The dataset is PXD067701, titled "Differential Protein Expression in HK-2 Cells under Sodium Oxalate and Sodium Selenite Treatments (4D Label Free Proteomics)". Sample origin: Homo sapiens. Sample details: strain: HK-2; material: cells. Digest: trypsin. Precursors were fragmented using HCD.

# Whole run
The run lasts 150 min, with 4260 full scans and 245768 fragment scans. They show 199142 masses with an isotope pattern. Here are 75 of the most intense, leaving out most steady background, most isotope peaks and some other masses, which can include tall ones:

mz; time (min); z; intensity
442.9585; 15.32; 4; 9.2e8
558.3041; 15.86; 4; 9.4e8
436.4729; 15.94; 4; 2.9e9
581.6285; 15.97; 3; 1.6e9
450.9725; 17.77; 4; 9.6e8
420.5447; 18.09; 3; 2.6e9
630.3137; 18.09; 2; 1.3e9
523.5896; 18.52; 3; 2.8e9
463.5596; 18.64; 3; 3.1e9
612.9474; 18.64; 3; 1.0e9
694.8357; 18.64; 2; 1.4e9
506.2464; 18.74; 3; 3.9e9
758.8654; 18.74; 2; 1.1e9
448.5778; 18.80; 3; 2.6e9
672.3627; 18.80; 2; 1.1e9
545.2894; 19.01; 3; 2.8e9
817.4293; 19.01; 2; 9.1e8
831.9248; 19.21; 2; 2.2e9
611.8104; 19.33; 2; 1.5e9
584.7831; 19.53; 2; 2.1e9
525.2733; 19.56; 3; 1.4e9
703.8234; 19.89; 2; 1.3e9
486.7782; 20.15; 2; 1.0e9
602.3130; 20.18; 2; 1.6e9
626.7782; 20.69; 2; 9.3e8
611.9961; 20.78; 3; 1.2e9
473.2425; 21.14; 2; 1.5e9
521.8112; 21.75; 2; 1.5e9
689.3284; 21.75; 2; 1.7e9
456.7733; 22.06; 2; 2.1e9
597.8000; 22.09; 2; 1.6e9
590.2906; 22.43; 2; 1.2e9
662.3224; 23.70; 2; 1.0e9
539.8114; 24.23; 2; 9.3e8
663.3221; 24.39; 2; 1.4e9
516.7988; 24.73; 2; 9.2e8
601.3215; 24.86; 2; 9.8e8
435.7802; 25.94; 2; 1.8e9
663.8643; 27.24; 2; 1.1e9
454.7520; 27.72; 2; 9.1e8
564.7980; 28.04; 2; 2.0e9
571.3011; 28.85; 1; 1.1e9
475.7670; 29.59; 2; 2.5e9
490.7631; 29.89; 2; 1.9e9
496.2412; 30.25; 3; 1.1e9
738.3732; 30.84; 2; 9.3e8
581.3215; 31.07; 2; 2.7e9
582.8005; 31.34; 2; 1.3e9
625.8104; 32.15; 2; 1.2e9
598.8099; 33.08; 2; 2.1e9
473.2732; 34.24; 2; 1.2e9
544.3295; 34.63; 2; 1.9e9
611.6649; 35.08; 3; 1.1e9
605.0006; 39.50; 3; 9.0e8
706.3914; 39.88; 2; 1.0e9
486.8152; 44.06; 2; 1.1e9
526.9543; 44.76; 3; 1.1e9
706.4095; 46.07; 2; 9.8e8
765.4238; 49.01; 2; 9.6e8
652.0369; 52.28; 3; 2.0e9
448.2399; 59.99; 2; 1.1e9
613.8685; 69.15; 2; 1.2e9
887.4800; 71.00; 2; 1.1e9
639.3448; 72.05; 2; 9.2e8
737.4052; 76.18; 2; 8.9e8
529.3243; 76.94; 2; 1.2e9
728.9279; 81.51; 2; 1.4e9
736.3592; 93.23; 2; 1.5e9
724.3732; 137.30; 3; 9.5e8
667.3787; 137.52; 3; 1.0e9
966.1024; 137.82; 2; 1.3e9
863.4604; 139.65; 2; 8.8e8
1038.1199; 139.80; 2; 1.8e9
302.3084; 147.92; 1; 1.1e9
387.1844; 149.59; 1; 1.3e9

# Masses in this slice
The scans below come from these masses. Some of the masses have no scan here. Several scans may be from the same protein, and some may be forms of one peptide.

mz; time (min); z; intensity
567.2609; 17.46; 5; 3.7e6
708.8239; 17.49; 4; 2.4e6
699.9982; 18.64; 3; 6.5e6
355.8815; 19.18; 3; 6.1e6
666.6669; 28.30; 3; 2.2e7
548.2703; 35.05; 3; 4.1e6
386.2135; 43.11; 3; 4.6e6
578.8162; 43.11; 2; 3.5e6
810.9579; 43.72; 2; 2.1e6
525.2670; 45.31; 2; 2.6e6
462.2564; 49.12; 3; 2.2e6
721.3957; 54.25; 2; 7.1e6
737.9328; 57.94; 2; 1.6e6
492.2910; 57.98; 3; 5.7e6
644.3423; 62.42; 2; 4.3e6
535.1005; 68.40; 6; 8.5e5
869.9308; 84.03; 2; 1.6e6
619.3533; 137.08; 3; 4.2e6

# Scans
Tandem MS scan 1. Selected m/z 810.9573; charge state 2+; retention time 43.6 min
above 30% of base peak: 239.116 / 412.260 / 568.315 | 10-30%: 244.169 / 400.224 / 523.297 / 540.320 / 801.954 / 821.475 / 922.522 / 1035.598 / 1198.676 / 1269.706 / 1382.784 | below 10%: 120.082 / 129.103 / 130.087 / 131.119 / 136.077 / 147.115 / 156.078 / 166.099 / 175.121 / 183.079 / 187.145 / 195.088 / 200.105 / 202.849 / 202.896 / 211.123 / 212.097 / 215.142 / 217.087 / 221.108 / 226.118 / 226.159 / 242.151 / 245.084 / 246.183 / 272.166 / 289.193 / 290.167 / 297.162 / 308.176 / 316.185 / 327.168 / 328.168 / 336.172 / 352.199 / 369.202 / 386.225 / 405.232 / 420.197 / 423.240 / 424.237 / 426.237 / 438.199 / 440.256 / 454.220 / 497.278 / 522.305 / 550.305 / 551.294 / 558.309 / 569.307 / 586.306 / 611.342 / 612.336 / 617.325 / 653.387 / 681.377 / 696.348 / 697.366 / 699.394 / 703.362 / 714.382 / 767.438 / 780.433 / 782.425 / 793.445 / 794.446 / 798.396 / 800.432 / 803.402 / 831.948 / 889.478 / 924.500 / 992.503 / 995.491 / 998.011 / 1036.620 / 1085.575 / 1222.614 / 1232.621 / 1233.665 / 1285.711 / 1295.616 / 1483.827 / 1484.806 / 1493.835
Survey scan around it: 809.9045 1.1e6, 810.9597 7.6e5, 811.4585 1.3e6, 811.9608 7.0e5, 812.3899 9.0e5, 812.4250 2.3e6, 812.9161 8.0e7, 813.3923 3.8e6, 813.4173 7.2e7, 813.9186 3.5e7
Annotation:
* 175.121 = y1+ +R
* 386.225 = y3+ +PN
* 611.342 = y5+ +PQ
* 821.475 = y7+ +PL
* 922.522 = y8+ +T
* 1035.598 = y9+ +L
* 1198.676 = y10+ +Y
* 1269.706 = y11+ +A
* 1382.784 = y12+ +I
* 1483.827 = y13+ +T
* 239.116 = b2+ +HT
* 352.199 = b3+ +I
* 423.240 = b4+ +A
* 586.306 = b5+ +Y
* 699.394 = b6+ +L
* 800.432 = b7+ +T
* 221.108 = b2-H2O+
* 405.232 = b4-H2O+
* 681.377 = b6-H2O+
* 782.425 = b7-H2O+
* 211.123 = a2+
* 558.309 = a5+
* 801.954 = precursor-H2O++
* 136.077 = immonium Y
Proposed sequence: HTIAYLTPLPQPNR
Certainty: 0.99
Alternatives: none in contention
From: Microsomal glutathione S-transferase 1 (MGST1, P10620)

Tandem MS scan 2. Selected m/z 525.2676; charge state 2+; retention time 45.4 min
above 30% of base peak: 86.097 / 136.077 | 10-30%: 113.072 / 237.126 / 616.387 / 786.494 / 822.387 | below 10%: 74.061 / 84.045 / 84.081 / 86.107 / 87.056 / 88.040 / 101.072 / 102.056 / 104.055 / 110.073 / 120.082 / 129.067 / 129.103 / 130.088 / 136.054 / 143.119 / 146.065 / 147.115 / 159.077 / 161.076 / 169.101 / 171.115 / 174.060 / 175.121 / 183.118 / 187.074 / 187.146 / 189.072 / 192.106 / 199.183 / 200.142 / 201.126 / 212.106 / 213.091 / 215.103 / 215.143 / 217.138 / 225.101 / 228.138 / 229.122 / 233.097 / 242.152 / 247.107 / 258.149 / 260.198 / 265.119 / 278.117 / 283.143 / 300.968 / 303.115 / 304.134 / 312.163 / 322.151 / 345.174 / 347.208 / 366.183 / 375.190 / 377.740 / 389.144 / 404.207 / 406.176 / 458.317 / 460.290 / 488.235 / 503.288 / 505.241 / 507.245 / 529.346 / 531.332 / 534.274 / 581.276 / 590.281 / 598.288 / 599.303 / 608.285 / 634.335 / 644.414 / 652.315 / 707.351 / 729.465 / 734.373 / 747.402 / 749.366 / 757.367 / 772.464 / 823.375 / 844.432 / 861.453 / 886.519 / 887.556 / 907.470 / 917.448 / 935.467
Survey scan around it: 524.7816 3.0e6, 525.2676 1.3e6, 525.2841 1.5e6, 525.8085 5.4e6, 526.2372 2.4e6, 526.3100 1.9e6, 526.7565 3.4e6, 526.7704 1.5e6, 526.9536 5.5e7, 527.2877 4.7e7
Annotation:
* 147.115 = y1+ +K
* 260.198 = y2+ +L
* 503.288 = y4+ +NE
* 634.335 = y5+ +M
* 747.402 = y6+ +L
* 861.453 = y7+ +N
* 189.072 = b2+ +GM
* 303.115 = b3+ +N
* 129.103 = y1-H2O+
* 130.088 = y1-NH3+
* 844.432 = y7-NH3+
* 488.235 = y8-NH3++
* 161.076 = a2+
* 84.045 = immonium E-H2O
* 84.081 = immonium K-NH3
* 86.097 = immonium L/I
* 87.056 = immonium N
* 102.056 = immonium E
* 104.055 = immonium M
Proposed sequence: GMNLMNELK
Certainty: 0.80
Alternatives: none in contention
From: Tumor protein D53 (TPD52L1, Q16890), if the peptide is right

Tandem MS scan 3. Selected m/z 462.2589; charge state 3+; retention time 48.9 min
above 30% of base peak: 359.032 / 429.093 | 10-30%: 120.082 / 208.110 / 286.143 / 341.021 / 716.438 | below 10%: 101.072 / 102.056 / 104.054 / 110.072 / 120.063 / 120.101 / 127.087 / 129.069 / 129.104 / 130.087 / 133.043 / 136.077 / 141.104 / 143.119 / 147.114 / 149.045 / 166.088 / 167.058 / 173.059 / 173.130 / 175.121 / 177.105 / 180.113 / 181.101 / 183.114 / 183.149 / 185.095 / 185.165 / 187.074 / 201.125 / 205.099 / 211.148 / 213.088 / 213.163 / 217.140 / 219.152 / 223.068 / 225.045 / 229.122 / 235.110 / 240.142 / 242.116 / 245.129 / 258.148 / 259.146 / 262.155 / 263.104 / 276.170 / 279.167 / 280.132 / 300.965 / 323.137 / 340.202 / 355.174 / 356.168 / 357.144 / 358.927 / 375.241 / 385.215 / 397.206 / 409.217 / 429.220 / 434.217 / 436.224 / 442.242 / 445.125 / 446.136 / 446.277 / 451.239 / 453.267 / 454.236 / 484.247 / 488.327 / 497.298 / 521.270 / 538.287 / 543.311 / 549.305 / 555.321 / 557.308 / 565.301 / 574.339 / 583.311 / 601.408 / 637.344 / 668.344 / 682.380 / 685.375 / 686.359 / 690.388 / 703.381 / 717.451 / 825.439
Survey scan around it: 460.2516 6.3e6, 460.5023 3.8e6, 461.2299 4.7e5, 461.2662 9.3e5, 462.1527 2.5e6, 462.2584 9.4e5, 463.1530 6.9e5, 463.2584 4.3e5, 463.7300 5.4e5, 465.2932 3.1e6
Annotation:
* 175.121 = y1+ +R
* 276.170 = y2+ +T
* 446.277 = y4+ +GI
* 574.339 = y5+ +Q
* 703.381 = y6+ +E
* 185.095 = b2+ +SP
* 484.247 = b5+ +LGE
* 583.311 = b6+ +V
* 682.380 = b7+ +V
* 259.146 = y2-NH3+
* 557.308 = y5-NH3+
* 685.375 = y6-H2O+
* 686.359 = y6-NH3+
* 565.301 = b6-H2O+
* 555.321 = a6+
* 101.072 = immonium Q
* 102.056 = immonium E
Proposed sequence: SPLGEVVEQGITR
Certainty: 0.90
Alternatives: none in contention
From: Small ribosomal subunit protein mS29 (DAP3, P51398)

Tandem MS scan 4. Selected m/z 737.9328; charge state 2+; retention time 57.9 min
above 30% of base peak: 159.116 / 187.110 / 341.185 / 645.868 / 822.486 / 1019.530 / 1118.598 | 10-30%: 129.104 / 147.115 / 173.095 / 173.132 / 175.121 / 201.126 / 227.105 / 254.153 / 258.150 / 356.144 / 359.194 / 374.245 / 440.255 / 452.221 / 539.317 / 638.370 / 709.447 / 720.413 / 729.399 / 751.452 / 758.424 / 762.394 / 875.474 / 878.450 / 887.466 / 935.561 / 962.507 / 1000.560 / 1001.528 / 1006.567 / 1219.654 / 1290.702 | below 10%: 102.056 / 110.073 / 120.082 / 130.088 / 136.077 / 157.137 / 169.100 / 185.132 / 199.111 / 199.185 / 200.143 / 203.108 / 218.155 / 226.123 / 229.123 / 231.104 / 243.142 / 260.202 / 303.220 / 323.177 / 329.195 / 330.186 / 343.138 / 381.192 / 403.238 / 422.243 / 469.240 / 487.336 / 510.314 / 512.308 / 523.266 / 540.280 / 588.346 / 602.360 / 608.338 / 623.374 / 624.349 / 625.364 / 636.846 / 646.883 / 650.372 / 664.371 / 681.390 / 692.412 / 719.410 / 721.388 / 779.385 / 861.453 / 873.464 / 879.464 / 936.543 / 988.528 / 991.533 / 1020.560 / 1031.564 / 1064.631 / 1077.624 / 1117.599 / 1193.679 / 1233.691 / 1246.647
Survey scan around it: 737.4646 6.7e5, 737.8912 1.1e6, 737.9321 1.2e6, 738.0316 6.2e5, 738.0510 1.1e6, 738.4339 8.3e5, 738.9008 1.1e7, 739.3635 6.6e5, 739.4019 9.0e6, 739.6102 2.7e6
Annotation:
* 175.121 = y1+ +R
* 539.317 = y4+ +HNL
* 638.370 = y5+ +V
* 751.452 = y6+ +L
* 822.486 = y7+ +A
* 935.561 = y8+ +L
* 1064.631 = y9+ +E
* 1193.679 = y10+ +E
* 1290.702 = y11+ +P
* 645.868 = y11++
* 681.390 = y12++ +A
* 185.132 = b2+ +IA
* 540.280 = b5+ +PEE
* 936.543 = b9+
* 403.238 = y7-NH3++
* 636.846 = y11-H2O++
* 157.137 = a2+
* 729.399 = precursor-NH3++
* 102.056 = immonium E
* 110.073 = immonium H
Proposed sequence: IAPEELALVHNLR
Certainty: 0.99
Alternatives: none in contention
From: Small ribosomal subunit protein mS29 (DAP3, P51398)

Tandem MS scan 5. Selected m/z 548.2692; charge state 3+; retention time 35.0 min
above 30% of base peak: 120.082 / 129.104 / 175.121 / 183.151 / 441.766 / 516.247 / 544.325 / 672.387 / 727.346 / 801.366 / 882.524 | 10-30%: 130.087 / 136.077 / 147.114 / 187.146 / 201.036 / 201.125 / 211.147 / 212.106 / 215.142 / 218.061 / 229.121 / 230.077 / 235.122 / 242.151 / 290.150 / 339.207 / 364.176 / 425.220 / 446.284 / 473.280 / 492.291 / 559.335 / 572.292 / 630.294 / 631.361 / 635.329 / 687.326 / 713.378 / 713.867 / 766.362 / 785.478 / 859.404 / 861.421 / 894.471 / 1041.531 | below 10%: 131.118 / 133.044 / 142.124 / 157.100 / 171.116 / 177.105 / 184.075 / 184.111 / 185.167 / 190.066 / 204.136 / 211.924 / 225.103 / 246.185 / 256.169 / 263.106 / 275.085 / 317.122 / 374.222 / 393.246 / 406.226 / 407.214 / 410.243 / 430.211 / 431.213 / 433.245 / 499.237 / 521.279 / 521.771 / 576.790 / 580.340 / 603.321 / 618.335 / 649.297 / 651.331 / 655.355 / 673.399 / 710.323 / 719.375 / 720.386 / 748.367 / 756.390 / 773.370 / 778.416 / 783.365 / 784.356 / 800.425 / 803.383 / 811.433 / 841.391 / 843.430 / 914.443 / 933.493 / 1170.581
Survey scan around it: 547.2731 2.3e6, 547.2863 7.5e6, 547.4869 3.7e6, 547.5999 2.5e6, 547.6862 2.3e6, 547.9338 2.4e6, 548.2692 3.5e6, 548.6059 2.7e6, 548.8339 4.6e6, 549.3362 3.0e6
Annotation:
* 147.114 = y1+ +K
* 246.185 = y2+ +V
* 393.246 = y3+ +F
* 651.331 = y5+ +EE
* 766.362 = y6+ +D
* 894.471 = y7+ +K
* 1041.531 = y8+ +F
* 521.279 = y8++
* 1170.581 = y9+ +E
* 635.329 = y10++ +V
* 713.378 = y12++ +GV
* 218.061 = b2+ +GC[Carbamidomethyl]
* 275.085 = b3+ +G
* 129.104 = y1-H2O+
* 130.087 = y1-NH3+
* 748.367 = y6-H2O+
* 576.790 = y9-H2O++
* 859.404 = b8-H2O+
* 430.211 = b8-H2O++
* 190.066 = a2+
* 120.082 = immonium F
* 133.044 = immonium C(cam)
Proposed sequence: GC[Carbamidomethyl]GVVEFKDEEFVK
Certainty: 0.90
Alternatives: none in contention
From: Myelin expression factor 2 (MYEF2, Q9P2K5)

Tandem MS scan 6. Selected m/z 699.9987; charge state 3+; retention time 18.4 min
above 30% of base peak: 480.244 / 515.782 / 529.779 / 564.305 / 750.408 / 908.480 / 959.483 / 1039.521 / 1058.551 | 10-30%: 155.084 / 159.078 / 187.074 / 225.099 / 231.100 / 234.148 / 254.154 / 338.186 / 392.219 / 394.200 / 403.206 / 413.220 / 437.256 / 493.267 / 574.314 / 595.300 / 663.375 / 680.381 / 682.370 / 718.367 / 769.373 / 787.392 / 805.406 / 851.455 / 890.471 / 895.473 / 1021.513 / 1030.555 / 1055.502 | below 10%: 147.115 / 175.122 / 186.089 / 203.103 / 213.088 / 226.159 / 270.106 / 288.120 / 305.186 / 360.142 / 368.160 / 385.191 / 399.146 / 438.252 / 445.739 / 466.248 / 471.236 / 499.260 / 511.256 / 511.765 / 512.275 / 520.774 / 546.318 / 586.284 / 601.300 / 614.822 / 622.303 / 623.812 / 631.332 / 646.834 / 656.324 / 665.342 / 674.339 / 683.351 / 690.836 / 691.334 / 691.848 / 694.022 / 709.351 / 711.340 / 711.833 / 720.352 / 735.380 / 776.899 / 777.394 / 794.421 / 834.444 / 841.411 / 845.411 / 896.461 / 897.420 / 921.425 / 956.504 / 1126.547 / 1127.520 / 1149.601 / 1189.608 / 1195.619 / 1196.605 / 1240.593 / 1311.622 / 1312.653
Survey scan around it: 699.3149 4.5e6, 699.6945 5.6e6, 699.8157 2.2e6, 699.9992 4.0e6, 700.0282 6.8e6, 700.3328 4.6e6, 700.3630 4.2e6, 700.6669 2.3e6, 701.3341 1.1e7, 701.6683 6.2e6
Annotation:
* 147.115 = y1+ +K
* 413.220 = y3+ +HE
* 680.381 = y6+ +PAV
* 794.421 = y7+ +N
* 895.473 = y8+ +T
* 1055.502 = y9+ +C[Carbamidomethyl]
* 1126.547 = y10+ +A
* 1240.593 = y11+ +N
* 1311.622 = y12+ +A
* 656.324 = y12++
* 720.352 = y13++ +Q
* 776.899 = y14++ +L
* 841.411 = y15++ +E
* 187.074 = b2+ +GE
* 288.120 = b3+ +T
* 777.394 = y7-NH3+
* 711.340 = y13-H2O++
* 711.833 = y13-NH3++
* 897.420 = y16-NH3++
* 270.106 = b3-H2O+
* 159.078 = a2+
Proposed sequence: GETEELQANAC[Carbamidomethyl]TNPAVHEK
Certainty: 0.90
Alternatives: none in contention
From: Ubiquinone biosynthesis O-methyltransferase, mitochondrial (COQ3, Q9NZJ6)
Probably mixed in: SHLVHGSSPGVMGTSVATSASK/3 at m/z 699.69, with b2+ 225.099, y2+ 234.148, y3+ 305.186, b3+ 338.186, y4+ 392.219, b4+ 437.256, y5+ 493.267, y6+ 564.305, b5+ 574.314, y7+ 663.375, b7+ 718.367, y8+ 750.408, b8+ 805.406, y9+ 851.455, y10+ 908.480, b10+ 959.483, y11+ 1039.521, b11+ 1058.551, y13+ 1195.619

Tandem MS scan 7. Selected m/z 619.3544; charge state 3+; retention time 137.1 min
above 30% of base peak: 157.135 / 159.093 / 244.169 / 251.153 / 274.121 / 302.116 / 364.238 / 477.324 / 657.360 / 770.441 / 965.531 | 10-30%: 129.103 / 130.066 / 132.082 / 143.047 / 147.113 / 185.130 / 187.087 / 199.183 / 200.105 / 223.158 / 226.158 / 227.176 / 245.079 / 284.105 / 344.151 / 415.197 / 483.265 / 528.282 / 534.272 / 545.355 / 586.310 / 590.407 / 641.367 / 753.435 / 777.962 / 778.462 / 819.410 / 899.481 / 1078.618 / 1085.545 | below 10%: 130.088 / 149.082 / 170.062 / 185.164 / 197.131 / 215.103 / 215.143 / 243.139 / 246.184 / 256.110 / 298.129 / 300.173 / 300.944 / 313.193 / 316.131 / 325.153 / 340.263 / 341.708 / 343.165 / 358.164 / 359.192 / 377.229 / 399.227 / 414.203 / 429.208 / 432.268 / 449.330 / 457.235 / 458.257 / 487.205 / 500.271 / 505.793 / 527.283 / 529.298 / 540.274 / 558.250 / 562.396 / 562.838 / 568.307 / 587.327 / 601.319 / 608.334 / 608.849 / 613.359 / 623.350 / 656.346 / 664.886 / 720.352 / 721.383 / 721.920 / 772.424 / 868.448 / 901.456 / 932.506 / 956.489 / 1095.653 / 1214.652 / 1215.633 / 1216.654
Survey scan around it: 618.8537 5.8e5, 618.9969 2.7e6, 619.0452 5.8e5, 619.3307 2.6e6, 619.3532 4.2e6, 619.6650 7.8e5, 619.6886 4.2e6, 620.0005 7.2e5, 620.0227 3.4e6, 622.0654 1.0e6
Annotation:
* 147.113 = y1+ +K
* 246.184 = y2+ +V
* 432.268 = y3+ +W
* 545.355 = y4+ +L
* 341.708 = y5++ +H
* 753.435 = y6+ +A
* 377.229 = y6++
* 965.531 = y8+ +PD
* 483.265 = y8++
* 1078.618 = y9+ +I
* 608.334 = y10++ +H
* 664.886 = y11++ +L
* 777.962 = y13++ +LI
* 302.116 = b2+ +DW
* 415.197 = b3+ +L
* 528.282 = b4+ +I
* 641.367 = b5+ +L
* 656.346 = b11++
* 129.103 = y1-H2O+
* 130.088 = y1-NH3+
* 284.105 = b2-H2O+
* 623.350 = b5-H2O+
* 274.121 = a2+
* 340.263 = int. LIL
* 364.238 = int. ILH
* 477.324 = int. LILH
* 534.272 = int. PDAHL
* 720.352 = int. PDAHLW
* 159.093 = immonium W
* 778.462 = y13++ iso1
Proposed sequence: DWLILHIPDAHLWVK
Certainty: 0.99
Alternatives: none in contention
From: Small ribosomal subunit protein mS29 (DAP3, P51398)

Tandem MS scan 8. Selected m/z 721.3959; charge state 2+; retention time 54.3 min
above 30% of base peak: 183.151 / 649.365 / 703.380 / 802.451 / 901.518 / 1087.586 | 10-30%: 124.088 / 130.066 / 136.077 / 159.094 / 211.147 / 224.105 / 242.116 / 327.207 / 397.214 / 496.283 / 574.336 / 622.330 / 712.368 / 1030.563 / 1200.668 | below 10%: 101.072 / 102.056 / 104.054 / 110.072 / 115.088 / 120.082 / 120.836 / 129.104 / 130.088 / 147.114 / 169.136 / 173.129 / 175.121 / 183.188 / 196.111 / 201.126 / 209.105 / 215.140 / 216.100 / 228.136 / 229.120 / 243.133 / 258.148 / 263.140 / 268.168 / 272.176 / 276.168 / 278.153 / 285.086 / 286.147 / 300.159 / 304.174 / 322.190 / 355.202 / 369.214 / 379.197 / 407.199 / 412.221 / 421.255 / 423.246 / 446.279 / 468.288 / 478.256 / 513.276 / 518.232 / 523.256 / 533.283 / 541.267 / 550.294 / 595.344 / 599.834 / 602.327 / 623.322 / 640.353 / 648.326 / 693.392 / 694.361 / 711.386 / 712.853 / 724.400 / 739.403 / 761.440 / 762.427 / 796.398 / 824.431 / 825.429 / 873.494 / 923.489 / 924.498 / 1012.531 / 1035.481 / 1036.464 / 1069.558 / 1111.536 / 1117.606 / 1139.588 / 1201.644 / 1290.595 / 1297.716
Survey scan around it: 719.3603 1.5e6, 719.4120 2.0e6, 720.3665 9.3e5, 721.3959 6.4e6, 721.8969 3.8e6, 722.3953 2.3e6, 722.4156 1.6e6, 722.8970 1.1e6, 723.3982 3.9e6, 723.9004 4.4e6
Compared with scan 3, this peptide measures about 57.02 Da heavier. Shared peaks include that scan's y1+, y2+, y4+, y5+ and y6+. Shifted by that mass: that scan's b2+ to 242.116 (b3+ here), b5+ to 541.267 (b6+ here), b7+ to 739.403 (b8+ here).
Annotation:
* 175.121 = y1+ +R
* 276.168 = y2+ +T
* 446.279 = y4+ +GI
* 574.336 = y5+ +Q
* 703.380 = y6+ +E
* 802.451 = y7+ +V
* 901.518 = y8+ +V
* 1030.563 = y9+ +E
* 1087.586 = y10+ +G
* 1200.668 = y11+ +L
* 1297.716 = y12+ +P
* 649.365 = y12++
* 242.116 = b3+ +GSP
* 355.202 = b4+ +L
* 412.221 = b5+ +G
* 541.267 = b6+ +E
* 739.403 = b8+ +VV
* 640.353 = y12-H2O++
* 224.105 = b3-H2O+
* 523.256 = b6-H2O+
* 622.330 = b7-H2O+
* 327.207 = a4+
* 183.151 = int. PL-CO
* 201.126 = int. EV-CO
* 211.147 = int. PL
* 215.140 = int. IT
* 229.120 = int. EV
* 268.168 = int. PLG
* 300.159 = int. LGE
* 397.214 = int. PLGE
* 496.283 = int. PLGEV
* 101.072 = immonium Q
* 102.056 = immonium E
Proposed sequence: GSPLGEVVEQGITR
Certainty: 0.99
Alternatives: none in contention
From: Small ribosomal subunit protein mS29 (DAP3, P51398)

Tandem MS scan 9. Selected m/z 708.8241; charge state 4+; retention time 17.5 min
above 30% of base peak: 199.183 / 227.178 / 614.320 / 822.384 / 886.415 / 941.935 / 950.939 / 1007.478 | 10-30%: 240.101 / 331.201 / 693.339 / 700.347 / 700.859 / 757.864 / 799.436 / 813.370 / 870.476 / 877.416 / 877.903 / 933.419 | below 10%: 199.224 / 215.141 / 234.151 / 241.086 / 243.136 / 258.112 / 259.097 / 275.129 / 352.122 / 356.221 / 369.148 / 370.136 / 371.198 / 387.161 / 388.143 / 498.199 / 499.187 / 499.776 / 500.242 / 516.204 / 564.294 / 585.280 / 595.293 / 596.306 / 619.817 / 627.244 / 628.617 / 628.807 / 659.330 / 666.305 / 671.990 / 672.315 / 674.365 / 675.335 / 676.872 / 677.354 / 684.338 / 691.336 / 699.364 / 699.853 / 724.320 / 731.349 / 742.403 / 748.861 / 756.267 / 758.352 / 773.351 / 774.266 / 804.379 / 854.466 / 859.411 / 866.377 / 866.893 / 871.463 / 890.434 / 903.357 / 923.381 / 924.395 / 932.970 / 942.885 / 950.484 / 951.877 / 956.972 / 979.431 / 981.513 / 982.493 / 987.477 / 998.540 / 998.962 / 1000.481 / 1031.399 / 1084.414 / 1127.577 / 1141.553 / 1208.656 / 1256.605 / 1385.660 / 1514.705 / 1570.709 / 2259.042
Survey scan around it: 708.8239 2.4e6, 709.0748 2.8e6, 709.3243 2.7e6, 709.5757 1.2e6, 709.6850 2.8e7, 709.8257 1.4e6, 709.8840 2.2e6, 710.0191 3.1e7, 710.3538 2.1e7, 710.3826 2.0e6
Annotation:
* 666.305 = y10++
* 773.351 = y12++ +VD
* 866.377 = y14++ +GE
* 923.381 = y15++ +N
* 275.129 = b2+ +HH
* 731.349 = b6+
* 859.411 = b7+ +Q
* 987.477 = b8+ +Q
Proposed sequence: HHVELDQQNGEVDGHTIC[Carbamidomethyl]QHC[Carbamidomethyl]YR
Certainty: 0.90
Alternatives: none in contention
From: Pogo transposable element with ZNF domain (POGZ, Q7Z3K3)

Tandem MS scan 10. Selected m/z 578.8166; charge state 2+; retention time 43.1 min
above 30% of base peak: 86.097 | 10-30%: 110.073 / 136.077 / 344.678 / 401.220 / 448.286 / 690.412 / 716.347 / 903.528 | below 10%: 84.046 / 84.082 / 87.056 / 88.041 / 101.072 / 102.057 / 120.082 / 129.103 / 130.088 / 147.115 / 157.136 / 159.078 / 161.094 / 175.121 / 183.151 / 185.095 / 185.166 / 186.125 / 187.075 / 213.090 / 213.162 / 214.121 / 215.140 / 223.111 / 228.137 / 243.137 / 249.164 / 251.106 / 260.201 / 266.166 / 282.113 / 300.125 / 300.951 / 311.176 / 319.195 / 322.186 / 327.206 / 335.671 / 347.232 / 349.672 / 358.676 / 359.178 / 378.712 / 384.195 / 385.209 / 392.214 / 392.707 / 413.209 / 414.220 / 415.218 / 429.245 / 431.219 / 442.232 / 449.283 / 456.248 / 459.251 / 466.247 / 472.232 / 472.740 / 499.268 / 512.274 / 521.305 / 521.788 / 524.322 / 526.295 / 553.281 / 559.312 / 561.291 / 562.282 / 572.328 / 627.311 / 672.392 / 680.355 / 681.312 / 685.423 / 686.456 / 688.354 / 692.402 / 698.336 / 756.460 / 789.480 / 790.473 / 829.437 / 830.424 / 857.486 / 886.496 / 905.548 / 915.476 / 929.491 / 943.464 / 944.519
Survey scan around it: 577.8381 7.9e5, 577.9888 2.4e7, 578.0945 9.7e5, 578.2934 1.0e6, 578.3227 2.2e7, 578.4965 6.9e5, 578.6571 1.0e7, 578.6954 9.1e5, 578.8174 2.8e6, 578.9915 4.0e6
Annotation:
* 175.121 = y1+ +R
* 322.186 = y2+ +F
* 459.251 = y3+ +H
* 572.328 = y4+ +L
* 685.423 = y5+ +I
* 756.460 = y6+ +A
* 857.486 = y7+ +T
* 429.245 = y7++
* 944.519 = y8+ +S
* 521.305 = y9++ +P
* 213.090 = b2+ +DP
* 300.125 = b3+ +S
* 442.232 = y3-NH3+
* 282.113 = b3-H2O+
* 680.355 = b7-H2O+
* 88.041 = a1+
* 185.095 = a2+
* 86.097 = immonium L/I
* 110.073 = immonium H
* 120.082 = immonium F
Proposed sequence: DPSTAILHFR
Certainty: 0.90
Alternatives: none in contention
From: Microsomal glutathione S-transferase 1 (MGST1, P10620)

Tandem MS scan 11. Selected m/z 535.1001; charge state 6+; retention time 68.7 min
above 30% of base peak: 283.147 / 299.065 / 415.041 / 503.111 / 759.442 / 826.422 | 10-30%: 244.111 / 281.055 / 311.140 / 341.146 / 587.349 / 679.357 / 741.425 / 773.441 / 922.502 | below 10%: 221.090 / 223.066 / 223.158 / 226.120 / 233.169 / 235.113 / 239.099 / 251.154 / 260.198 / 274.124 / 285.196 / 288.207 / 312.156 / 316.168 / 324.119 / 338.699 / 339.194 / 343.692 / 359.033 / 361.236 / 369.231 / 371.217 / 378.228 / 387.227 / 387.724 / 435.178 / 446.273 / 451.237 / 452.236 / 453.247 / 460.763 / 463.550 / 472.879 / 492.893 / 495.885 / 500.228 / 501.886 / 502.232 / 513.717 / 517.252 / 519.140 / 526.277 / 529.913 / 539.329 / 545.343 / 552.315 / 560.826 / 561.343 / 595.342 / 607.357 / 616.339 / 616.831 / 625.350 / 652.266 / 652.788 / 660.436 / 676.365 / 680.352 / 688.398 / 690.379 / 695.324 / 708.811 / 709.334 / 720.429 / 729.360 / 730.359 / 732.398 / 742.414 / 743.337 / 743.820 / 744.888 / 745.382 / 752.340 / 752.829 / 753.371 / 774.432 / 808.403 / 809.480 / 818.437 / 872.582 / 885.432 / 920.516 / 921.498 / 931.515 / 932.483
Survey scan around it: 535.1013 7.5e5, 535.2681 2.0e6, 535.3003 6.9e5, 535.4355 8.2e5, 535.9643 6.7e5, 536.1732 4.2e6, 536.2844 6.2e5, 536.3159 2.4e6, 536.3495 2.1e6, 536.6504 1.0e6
Annotation:
* 369.231 = y3+ +PPR
* 539.329 = y5+ +GL
* 338.699 = y6++ +H
* 773.441 = y7+ +P
* 387.227 = y7++
* 920.516 = y8+ +F
* 460.763 = y8++
* 560.826 = y10++ +TV
* 625.350 = y11++ +E
* 513.717 = b9++
* 652.266 = b11++ +YN
* 435.178 = b11+++
* 708.811 = b12++ +I
* 472.879 = b12+++
* 752.340 = b13++ +S
* 501.886 = b13+++
* 452.236 = y8-NH3++
* 552.315 = y10-NH3++
* 616.339 = y11-H2O++
* 616.831 = y11-NH3++
* 743.820 = b13-NH3++
Proposed sequence: HGDQHEGQHYNISPQDLETVFPHGLPPR
Certainty: 0.90
Alternatives: none in contention
From: Small ribosomal subunit protein mS29 (DAP3, P51398)

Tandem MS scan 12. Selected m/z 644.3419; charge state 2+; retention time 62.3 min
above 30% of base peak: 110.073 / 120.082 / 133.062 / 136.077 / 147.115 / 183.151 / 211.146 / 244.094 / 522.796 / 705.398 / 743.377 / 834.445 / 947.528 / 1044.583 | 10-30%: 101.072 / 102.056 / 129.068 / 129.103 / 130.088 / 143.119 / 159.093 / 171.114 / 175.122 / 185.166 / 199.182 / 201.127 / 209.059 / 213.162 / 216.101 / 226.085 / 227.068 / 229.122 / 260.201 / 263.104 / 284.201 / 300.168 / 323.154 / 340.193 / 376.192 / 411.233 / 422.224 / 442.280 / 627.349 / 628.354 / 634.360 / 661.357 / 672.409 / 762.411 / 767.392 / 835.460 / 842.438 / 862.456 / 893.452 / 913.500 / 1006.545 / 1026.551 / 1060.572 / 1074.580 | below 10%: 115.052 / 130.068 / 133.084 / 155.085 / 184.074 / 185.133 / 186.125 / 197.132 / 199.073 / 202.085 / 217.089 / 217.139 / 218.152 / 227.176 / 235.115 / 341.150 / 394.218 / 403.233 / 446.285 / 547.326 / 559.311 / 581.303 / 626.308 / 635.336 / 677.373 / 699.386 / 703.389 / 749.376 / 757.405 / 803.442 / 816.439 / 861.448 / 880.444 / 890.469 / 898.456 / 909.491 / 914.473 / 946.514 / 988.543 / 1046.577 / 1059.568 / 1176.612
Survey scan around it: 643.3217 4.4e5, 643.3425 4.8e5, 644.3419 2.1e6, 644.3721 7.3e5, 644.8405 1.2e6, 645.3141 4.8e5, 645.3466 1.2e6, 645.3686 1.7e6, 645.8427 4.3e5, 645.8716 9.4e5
Annotation:
* 147.115 = y1+ +K
* 260.201 = y2+ +L
* 446.285 = y3+ +W
* 547.326 = y4+ +T
* 634.360 = y5+ +S
* 705.398 = y6+ +A
* 834.445 = y7+ +E
* 947.528 = y8+ +L
* 1044.583 = y9+ +P
* 522.796 = y9++
* 244.094 = b2+ +DQ
* 341.150 = b3+ +P
* 129.103 = y1-H2O+
* 130.088 = y1-NH3+
* 816.439 = y7-H2O+
* 226.085 = b2-H2O+
* 227.068 = b2-NH3+
* 216.101 = a2+
* 635.336 = precursor-H2O++
* 340.193 = int. PLE
* 101.072 = immonium Q
* 102.056 = immonium E
* 159.093 = immonium W
Proposed sequence: DQPLEASTWLK
Certainty: 0.99
Alternatives: none in contention
From: Small ribosomal subunit protein mS29 (DAP3, P51398)

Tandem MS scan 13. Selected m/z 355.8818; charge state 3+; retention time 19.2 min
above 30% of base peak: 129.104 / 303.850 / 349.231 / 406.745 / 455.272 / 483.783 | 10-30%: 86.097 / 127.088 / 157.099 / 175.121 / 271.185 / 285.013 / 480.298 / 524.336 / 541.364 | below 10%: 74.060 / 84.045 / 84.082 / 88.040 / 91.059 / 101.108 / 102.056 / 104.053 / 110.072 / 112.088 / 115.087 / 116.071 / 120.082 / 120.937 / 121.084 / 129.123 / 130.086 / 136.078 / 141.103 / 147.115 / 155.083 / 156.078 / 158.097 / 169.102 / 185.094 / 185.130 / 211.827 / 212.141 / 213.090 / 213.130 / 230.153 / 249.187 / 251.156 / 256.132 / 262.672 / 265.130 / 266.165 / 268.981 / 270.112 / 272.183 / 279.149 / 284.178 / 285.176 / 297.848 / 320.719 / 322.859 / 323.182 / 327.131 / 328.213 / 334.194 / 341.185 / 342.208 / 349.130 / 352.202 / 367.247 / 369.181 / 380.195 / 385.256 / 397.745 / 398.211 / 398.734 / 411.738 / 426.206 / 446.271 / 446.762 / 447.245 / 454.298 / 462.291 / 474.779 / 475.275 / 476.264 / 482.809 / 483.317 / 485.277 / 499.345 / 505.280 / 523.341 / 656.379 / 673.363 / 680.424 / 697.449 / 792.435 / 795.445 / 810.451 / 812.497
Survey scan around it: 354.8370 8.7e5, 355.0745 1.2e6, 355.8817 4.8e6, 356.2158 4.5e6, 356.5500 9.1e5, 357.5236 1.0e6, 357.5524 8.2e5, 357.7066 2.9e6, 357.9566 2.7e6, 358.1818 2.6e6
Annotation:
* 175.121 = y1+ +R
* 541.364 = y4+ +PLR
* 271.185 = y4++
* 320.719 = y5++ +V
* 697.449 = y6+ +G
* 349.231 = y6++
* 406.745 = y7++ +D
* 455.272 = y8++ +P
* 303.850 = y8+++
* 483.783 = y9++ +G
* 322.859 = y9+++
* 157.099 = b2+ +VG
* 369.181 = b4+ +PD
* 426.206 = b5+ +G
* 158.097 = y1-NH3+
* 524.336 = y4-NH3+
* 262.672 = y4-NH3++
* 680.424 = y6-NH3+
* 446.271 = y8-H2O++
* 446.762 = y8-NH3++
* 474.779 = y9-H2O++
* 475.275 = y9-NH3++
* 129.104 = a2+
* 341.185 = a4+
* 398.211 = a5+
* 127.088 = int. GP-CO
* 155.083 = int. GP
* 185.094 = int. PD-CO
* 213.090 = int. PD
* 270.112 = int. GPD
* 327.131 = int. GPDG
* 367.247 = int. PLR
* 86.097 = immonium L/I
* 88.040 = immonium D
* 112.088 = immonium R-NH3
Proposed sequence: VGPDGVPLRR
Certainty: 0.99
Alternatives: none in contention
From: Glutathione peroxidase 1 (GPX1, P07203)

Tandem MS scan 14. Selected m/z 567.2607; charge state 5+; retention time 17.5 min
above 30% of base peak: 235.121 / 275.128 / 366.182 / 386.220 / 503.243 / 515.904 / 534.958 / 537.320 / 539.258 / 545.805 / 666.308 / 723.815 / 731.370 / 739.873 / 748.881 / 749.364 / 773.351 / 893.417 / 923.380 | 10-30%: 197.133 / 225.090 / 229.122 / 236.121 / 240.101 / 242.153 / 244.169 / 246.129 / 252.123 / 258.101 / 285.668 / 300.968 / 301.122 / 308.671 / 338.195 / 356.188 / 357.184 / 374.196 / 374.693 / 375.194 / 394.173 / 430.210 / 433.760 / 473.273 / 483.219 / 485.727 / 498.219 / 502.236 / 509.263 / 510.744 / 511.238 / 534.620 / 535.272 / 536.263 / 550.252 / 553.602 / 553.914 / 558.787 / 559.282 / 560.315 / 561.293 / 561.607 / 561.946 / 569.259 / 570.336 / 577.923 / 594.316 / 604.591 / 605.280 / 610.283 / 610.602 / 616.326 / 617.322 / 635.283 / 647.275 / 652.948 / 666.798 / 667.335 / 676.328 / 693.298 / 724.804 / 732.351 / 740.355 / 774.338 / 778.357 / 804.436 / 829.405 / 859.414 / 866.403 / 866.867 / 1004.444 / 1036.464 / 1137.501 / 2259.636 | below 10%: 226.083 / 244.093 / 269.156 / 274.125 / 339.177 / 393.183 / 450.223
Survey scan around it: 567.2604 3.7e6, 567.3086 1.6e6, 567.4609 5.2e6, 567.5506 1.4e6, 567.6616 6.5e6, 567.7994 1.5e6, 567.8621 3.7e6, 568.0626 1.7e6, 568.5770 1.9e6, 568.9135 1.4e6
Same neutral mass as scan 9, in a different charge state and at about the same time. Shared peaks include that scan's b2+, b7+, y10++, y12++ and y15++.
Annotation:
* 498.219 = y3+ +C[Carbamidomethyl]YR
* 635.283 = y4+ +H
* 1036.464 = y7+ +IC[Carbamidomethyl]Q
* 1137.501 = y8+ +T
* 569.259 = y8++
* 666.308 = y10++ +GH
* 723.815 = y11++ +D
* 773.351 = y12++ +V
* 515.904 = y12+++
* 577.923 = y14+++ +GE
* 923.380 = y15++ +N
* 275.128 = b2+ +HH
* 374.196 = b3+ +V
* 503.243 = b4+ +E
* 252.123 = b4++
* 616.326 = b5+ +L
* 308.671 = b5++
* 731.370 = b6+ +D
* 366.182 = b6++
* 859.414 = b7+ +Q
* 430.210 = b7++
* 356.188 = b3-H2O+
* 485.727 = b8-NH3++
* 357.184 = int. LDQ
Proposed sequence: HHVELDQQNGEVDGHTIC[Carbamidomethyl]QHC[Carbamidomethyl]YR
Certainty: 0.99
Alternatives: none in contention
From: Pogo transposable element with ZNF domain (POGZ, Q7Z3K3)

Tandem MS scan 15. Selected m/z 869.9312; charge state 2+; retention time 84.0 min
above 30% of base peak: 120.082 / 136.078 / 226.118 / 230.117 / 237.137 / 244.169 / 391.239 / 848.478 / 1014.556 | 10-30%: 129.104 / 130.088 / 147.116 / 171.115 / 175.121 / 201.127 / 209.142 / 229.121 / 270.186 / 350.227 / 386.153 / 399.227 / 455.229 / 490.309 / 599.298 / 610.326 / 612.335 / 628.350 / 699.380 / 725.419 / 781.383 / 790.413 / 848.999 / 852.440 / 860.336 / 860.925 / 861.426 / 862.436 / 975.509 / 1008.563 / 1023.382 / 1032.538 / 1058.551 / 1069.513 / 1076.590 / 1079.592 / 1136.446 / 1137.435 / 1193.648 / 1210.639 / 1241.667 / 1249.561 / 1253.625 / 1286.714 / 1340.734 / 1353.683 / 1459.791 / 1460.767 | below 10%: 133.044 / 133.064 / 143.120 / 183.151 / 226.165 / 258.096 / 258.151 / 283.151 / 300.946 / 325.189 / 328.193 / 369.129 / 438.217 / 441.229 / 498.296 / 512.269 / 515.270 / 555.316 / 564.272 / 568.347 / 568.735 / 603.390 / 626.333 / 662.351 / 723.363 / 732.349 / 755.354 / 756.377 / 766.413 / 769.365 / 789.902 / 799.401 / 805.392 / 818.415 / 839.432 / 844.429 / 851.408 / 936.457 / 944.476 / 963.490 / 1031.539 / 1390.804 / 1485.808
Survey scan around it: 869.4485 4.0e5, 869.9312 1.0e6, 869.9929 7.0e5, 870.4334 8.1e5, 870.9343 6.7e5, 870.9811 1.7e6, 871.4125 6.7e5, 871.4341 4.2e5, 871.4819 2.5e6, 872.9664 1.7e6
Annotation:
* 147.116 = y1+ +K
* 244.169 = y2+ +P
* 391.239 = y3+ +F
* 490.309 = y4+ +V
* 603.390 = y5+ +I
* 1008.563 = y8+ +EYL
* 1079.592 = y9+ +A
* 1193.648 = y10+ +N
* 1353.683 = y11+ +C[Carbamidomethyl]
* 789.902 = y13++ +PQ
* 258.096 = b2+ +C[Carbamidomethyl]P
* 386.153 = b3+ +Q
* 1023.382 = b8+
* 1136.446 = b9+ +L
* 1249.561 = b10+ +I
* 129.104 = y1-H2O+
* 130.088 = y1-NH3+
* 781.383 = y13-NH3++
* 369.129 = b3-NH3+
* 133.044 = a1+
* 860.925 = precursor-H2O++
* 861.426 = precursor-NH3++
* 120.082 = immonium F
* 136.078 = immonium Y
Proposed sequence: C[Carbamidomethyl]PQC[Carbamidomethyl]NAEYLIVFPK
Certainty: 0.99
Alternatives: none in contention
From: E3 ubiquitin-protein ligase MARCHF5 (MARCHF5, Q9NX47)

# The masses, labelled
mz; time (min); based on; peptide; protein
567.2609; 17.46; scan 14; HHVELDQQNGEVDGHTIC[Carbamidomethyl]QHC[Carbamidomethyl]YR; POGZ
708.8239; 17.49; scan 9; HHVELDQQNGEVDGHTIC[Carbamidomethyl]QHC[Carbamidomethyl]YR; POGZ
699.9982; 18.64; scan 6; GETEELQANAC[Carbamidomethyl]TNPAVHEK; COQ3
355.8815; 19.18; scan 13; VGPDGVPLRR; GPX1
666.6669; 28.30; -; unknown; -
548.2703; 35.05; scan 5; GC[Carbamidomethyl]GVVEFKDEEFVK; MYEF2
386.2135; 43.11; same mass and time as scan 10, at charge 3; DPSTAILHFR; MGST1
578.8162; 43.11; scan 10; DPSTAILHFR; MGST1
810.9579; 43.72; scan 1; HTIAYLTPLPQPNR; MGST1
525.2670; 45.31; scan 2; GMNLMNELK (uncertain); TPD52L1, if the peptide is right
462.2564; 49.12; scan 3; SPLGEVVEQGITR; DAP3
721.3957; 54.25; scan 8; GSPLGEVVEQGITR; DAP3
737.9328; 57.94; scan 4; IAPEELALVHNLR; DAP3
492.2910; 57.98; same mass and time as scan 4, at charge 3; IAPEELALVHNLR; DAP3
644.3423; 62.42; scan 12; DQPLEASTWLK; DAP3
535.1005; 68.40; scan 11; HGDQHEGQHYNISPQDLETVFPHGLPPR; DAP3
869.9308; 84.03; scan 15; C[Carbamidomethyl]PQC[Carbamidomethyl]NAEYLIVFPK; MARCHF5
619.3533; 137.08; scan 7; DWLILHIPDAHLWVK; DAP3

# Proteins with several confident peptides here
- Scans 1 and 10: 2 peptides of Microsomal glutathione S-transferase 1 (MGST1, P10620). These scans cover residues 99-108 and 117-130 of its 155 residues.
- Scans 3, 4, 7, 8, 11 and 12: 6 peptides of Small ribosomal subunit protein mS29 (DAP3, P51398). These scans cover residues 59-86, 149-163, 179-189, 219-232 and 282-294 of its 398 residues.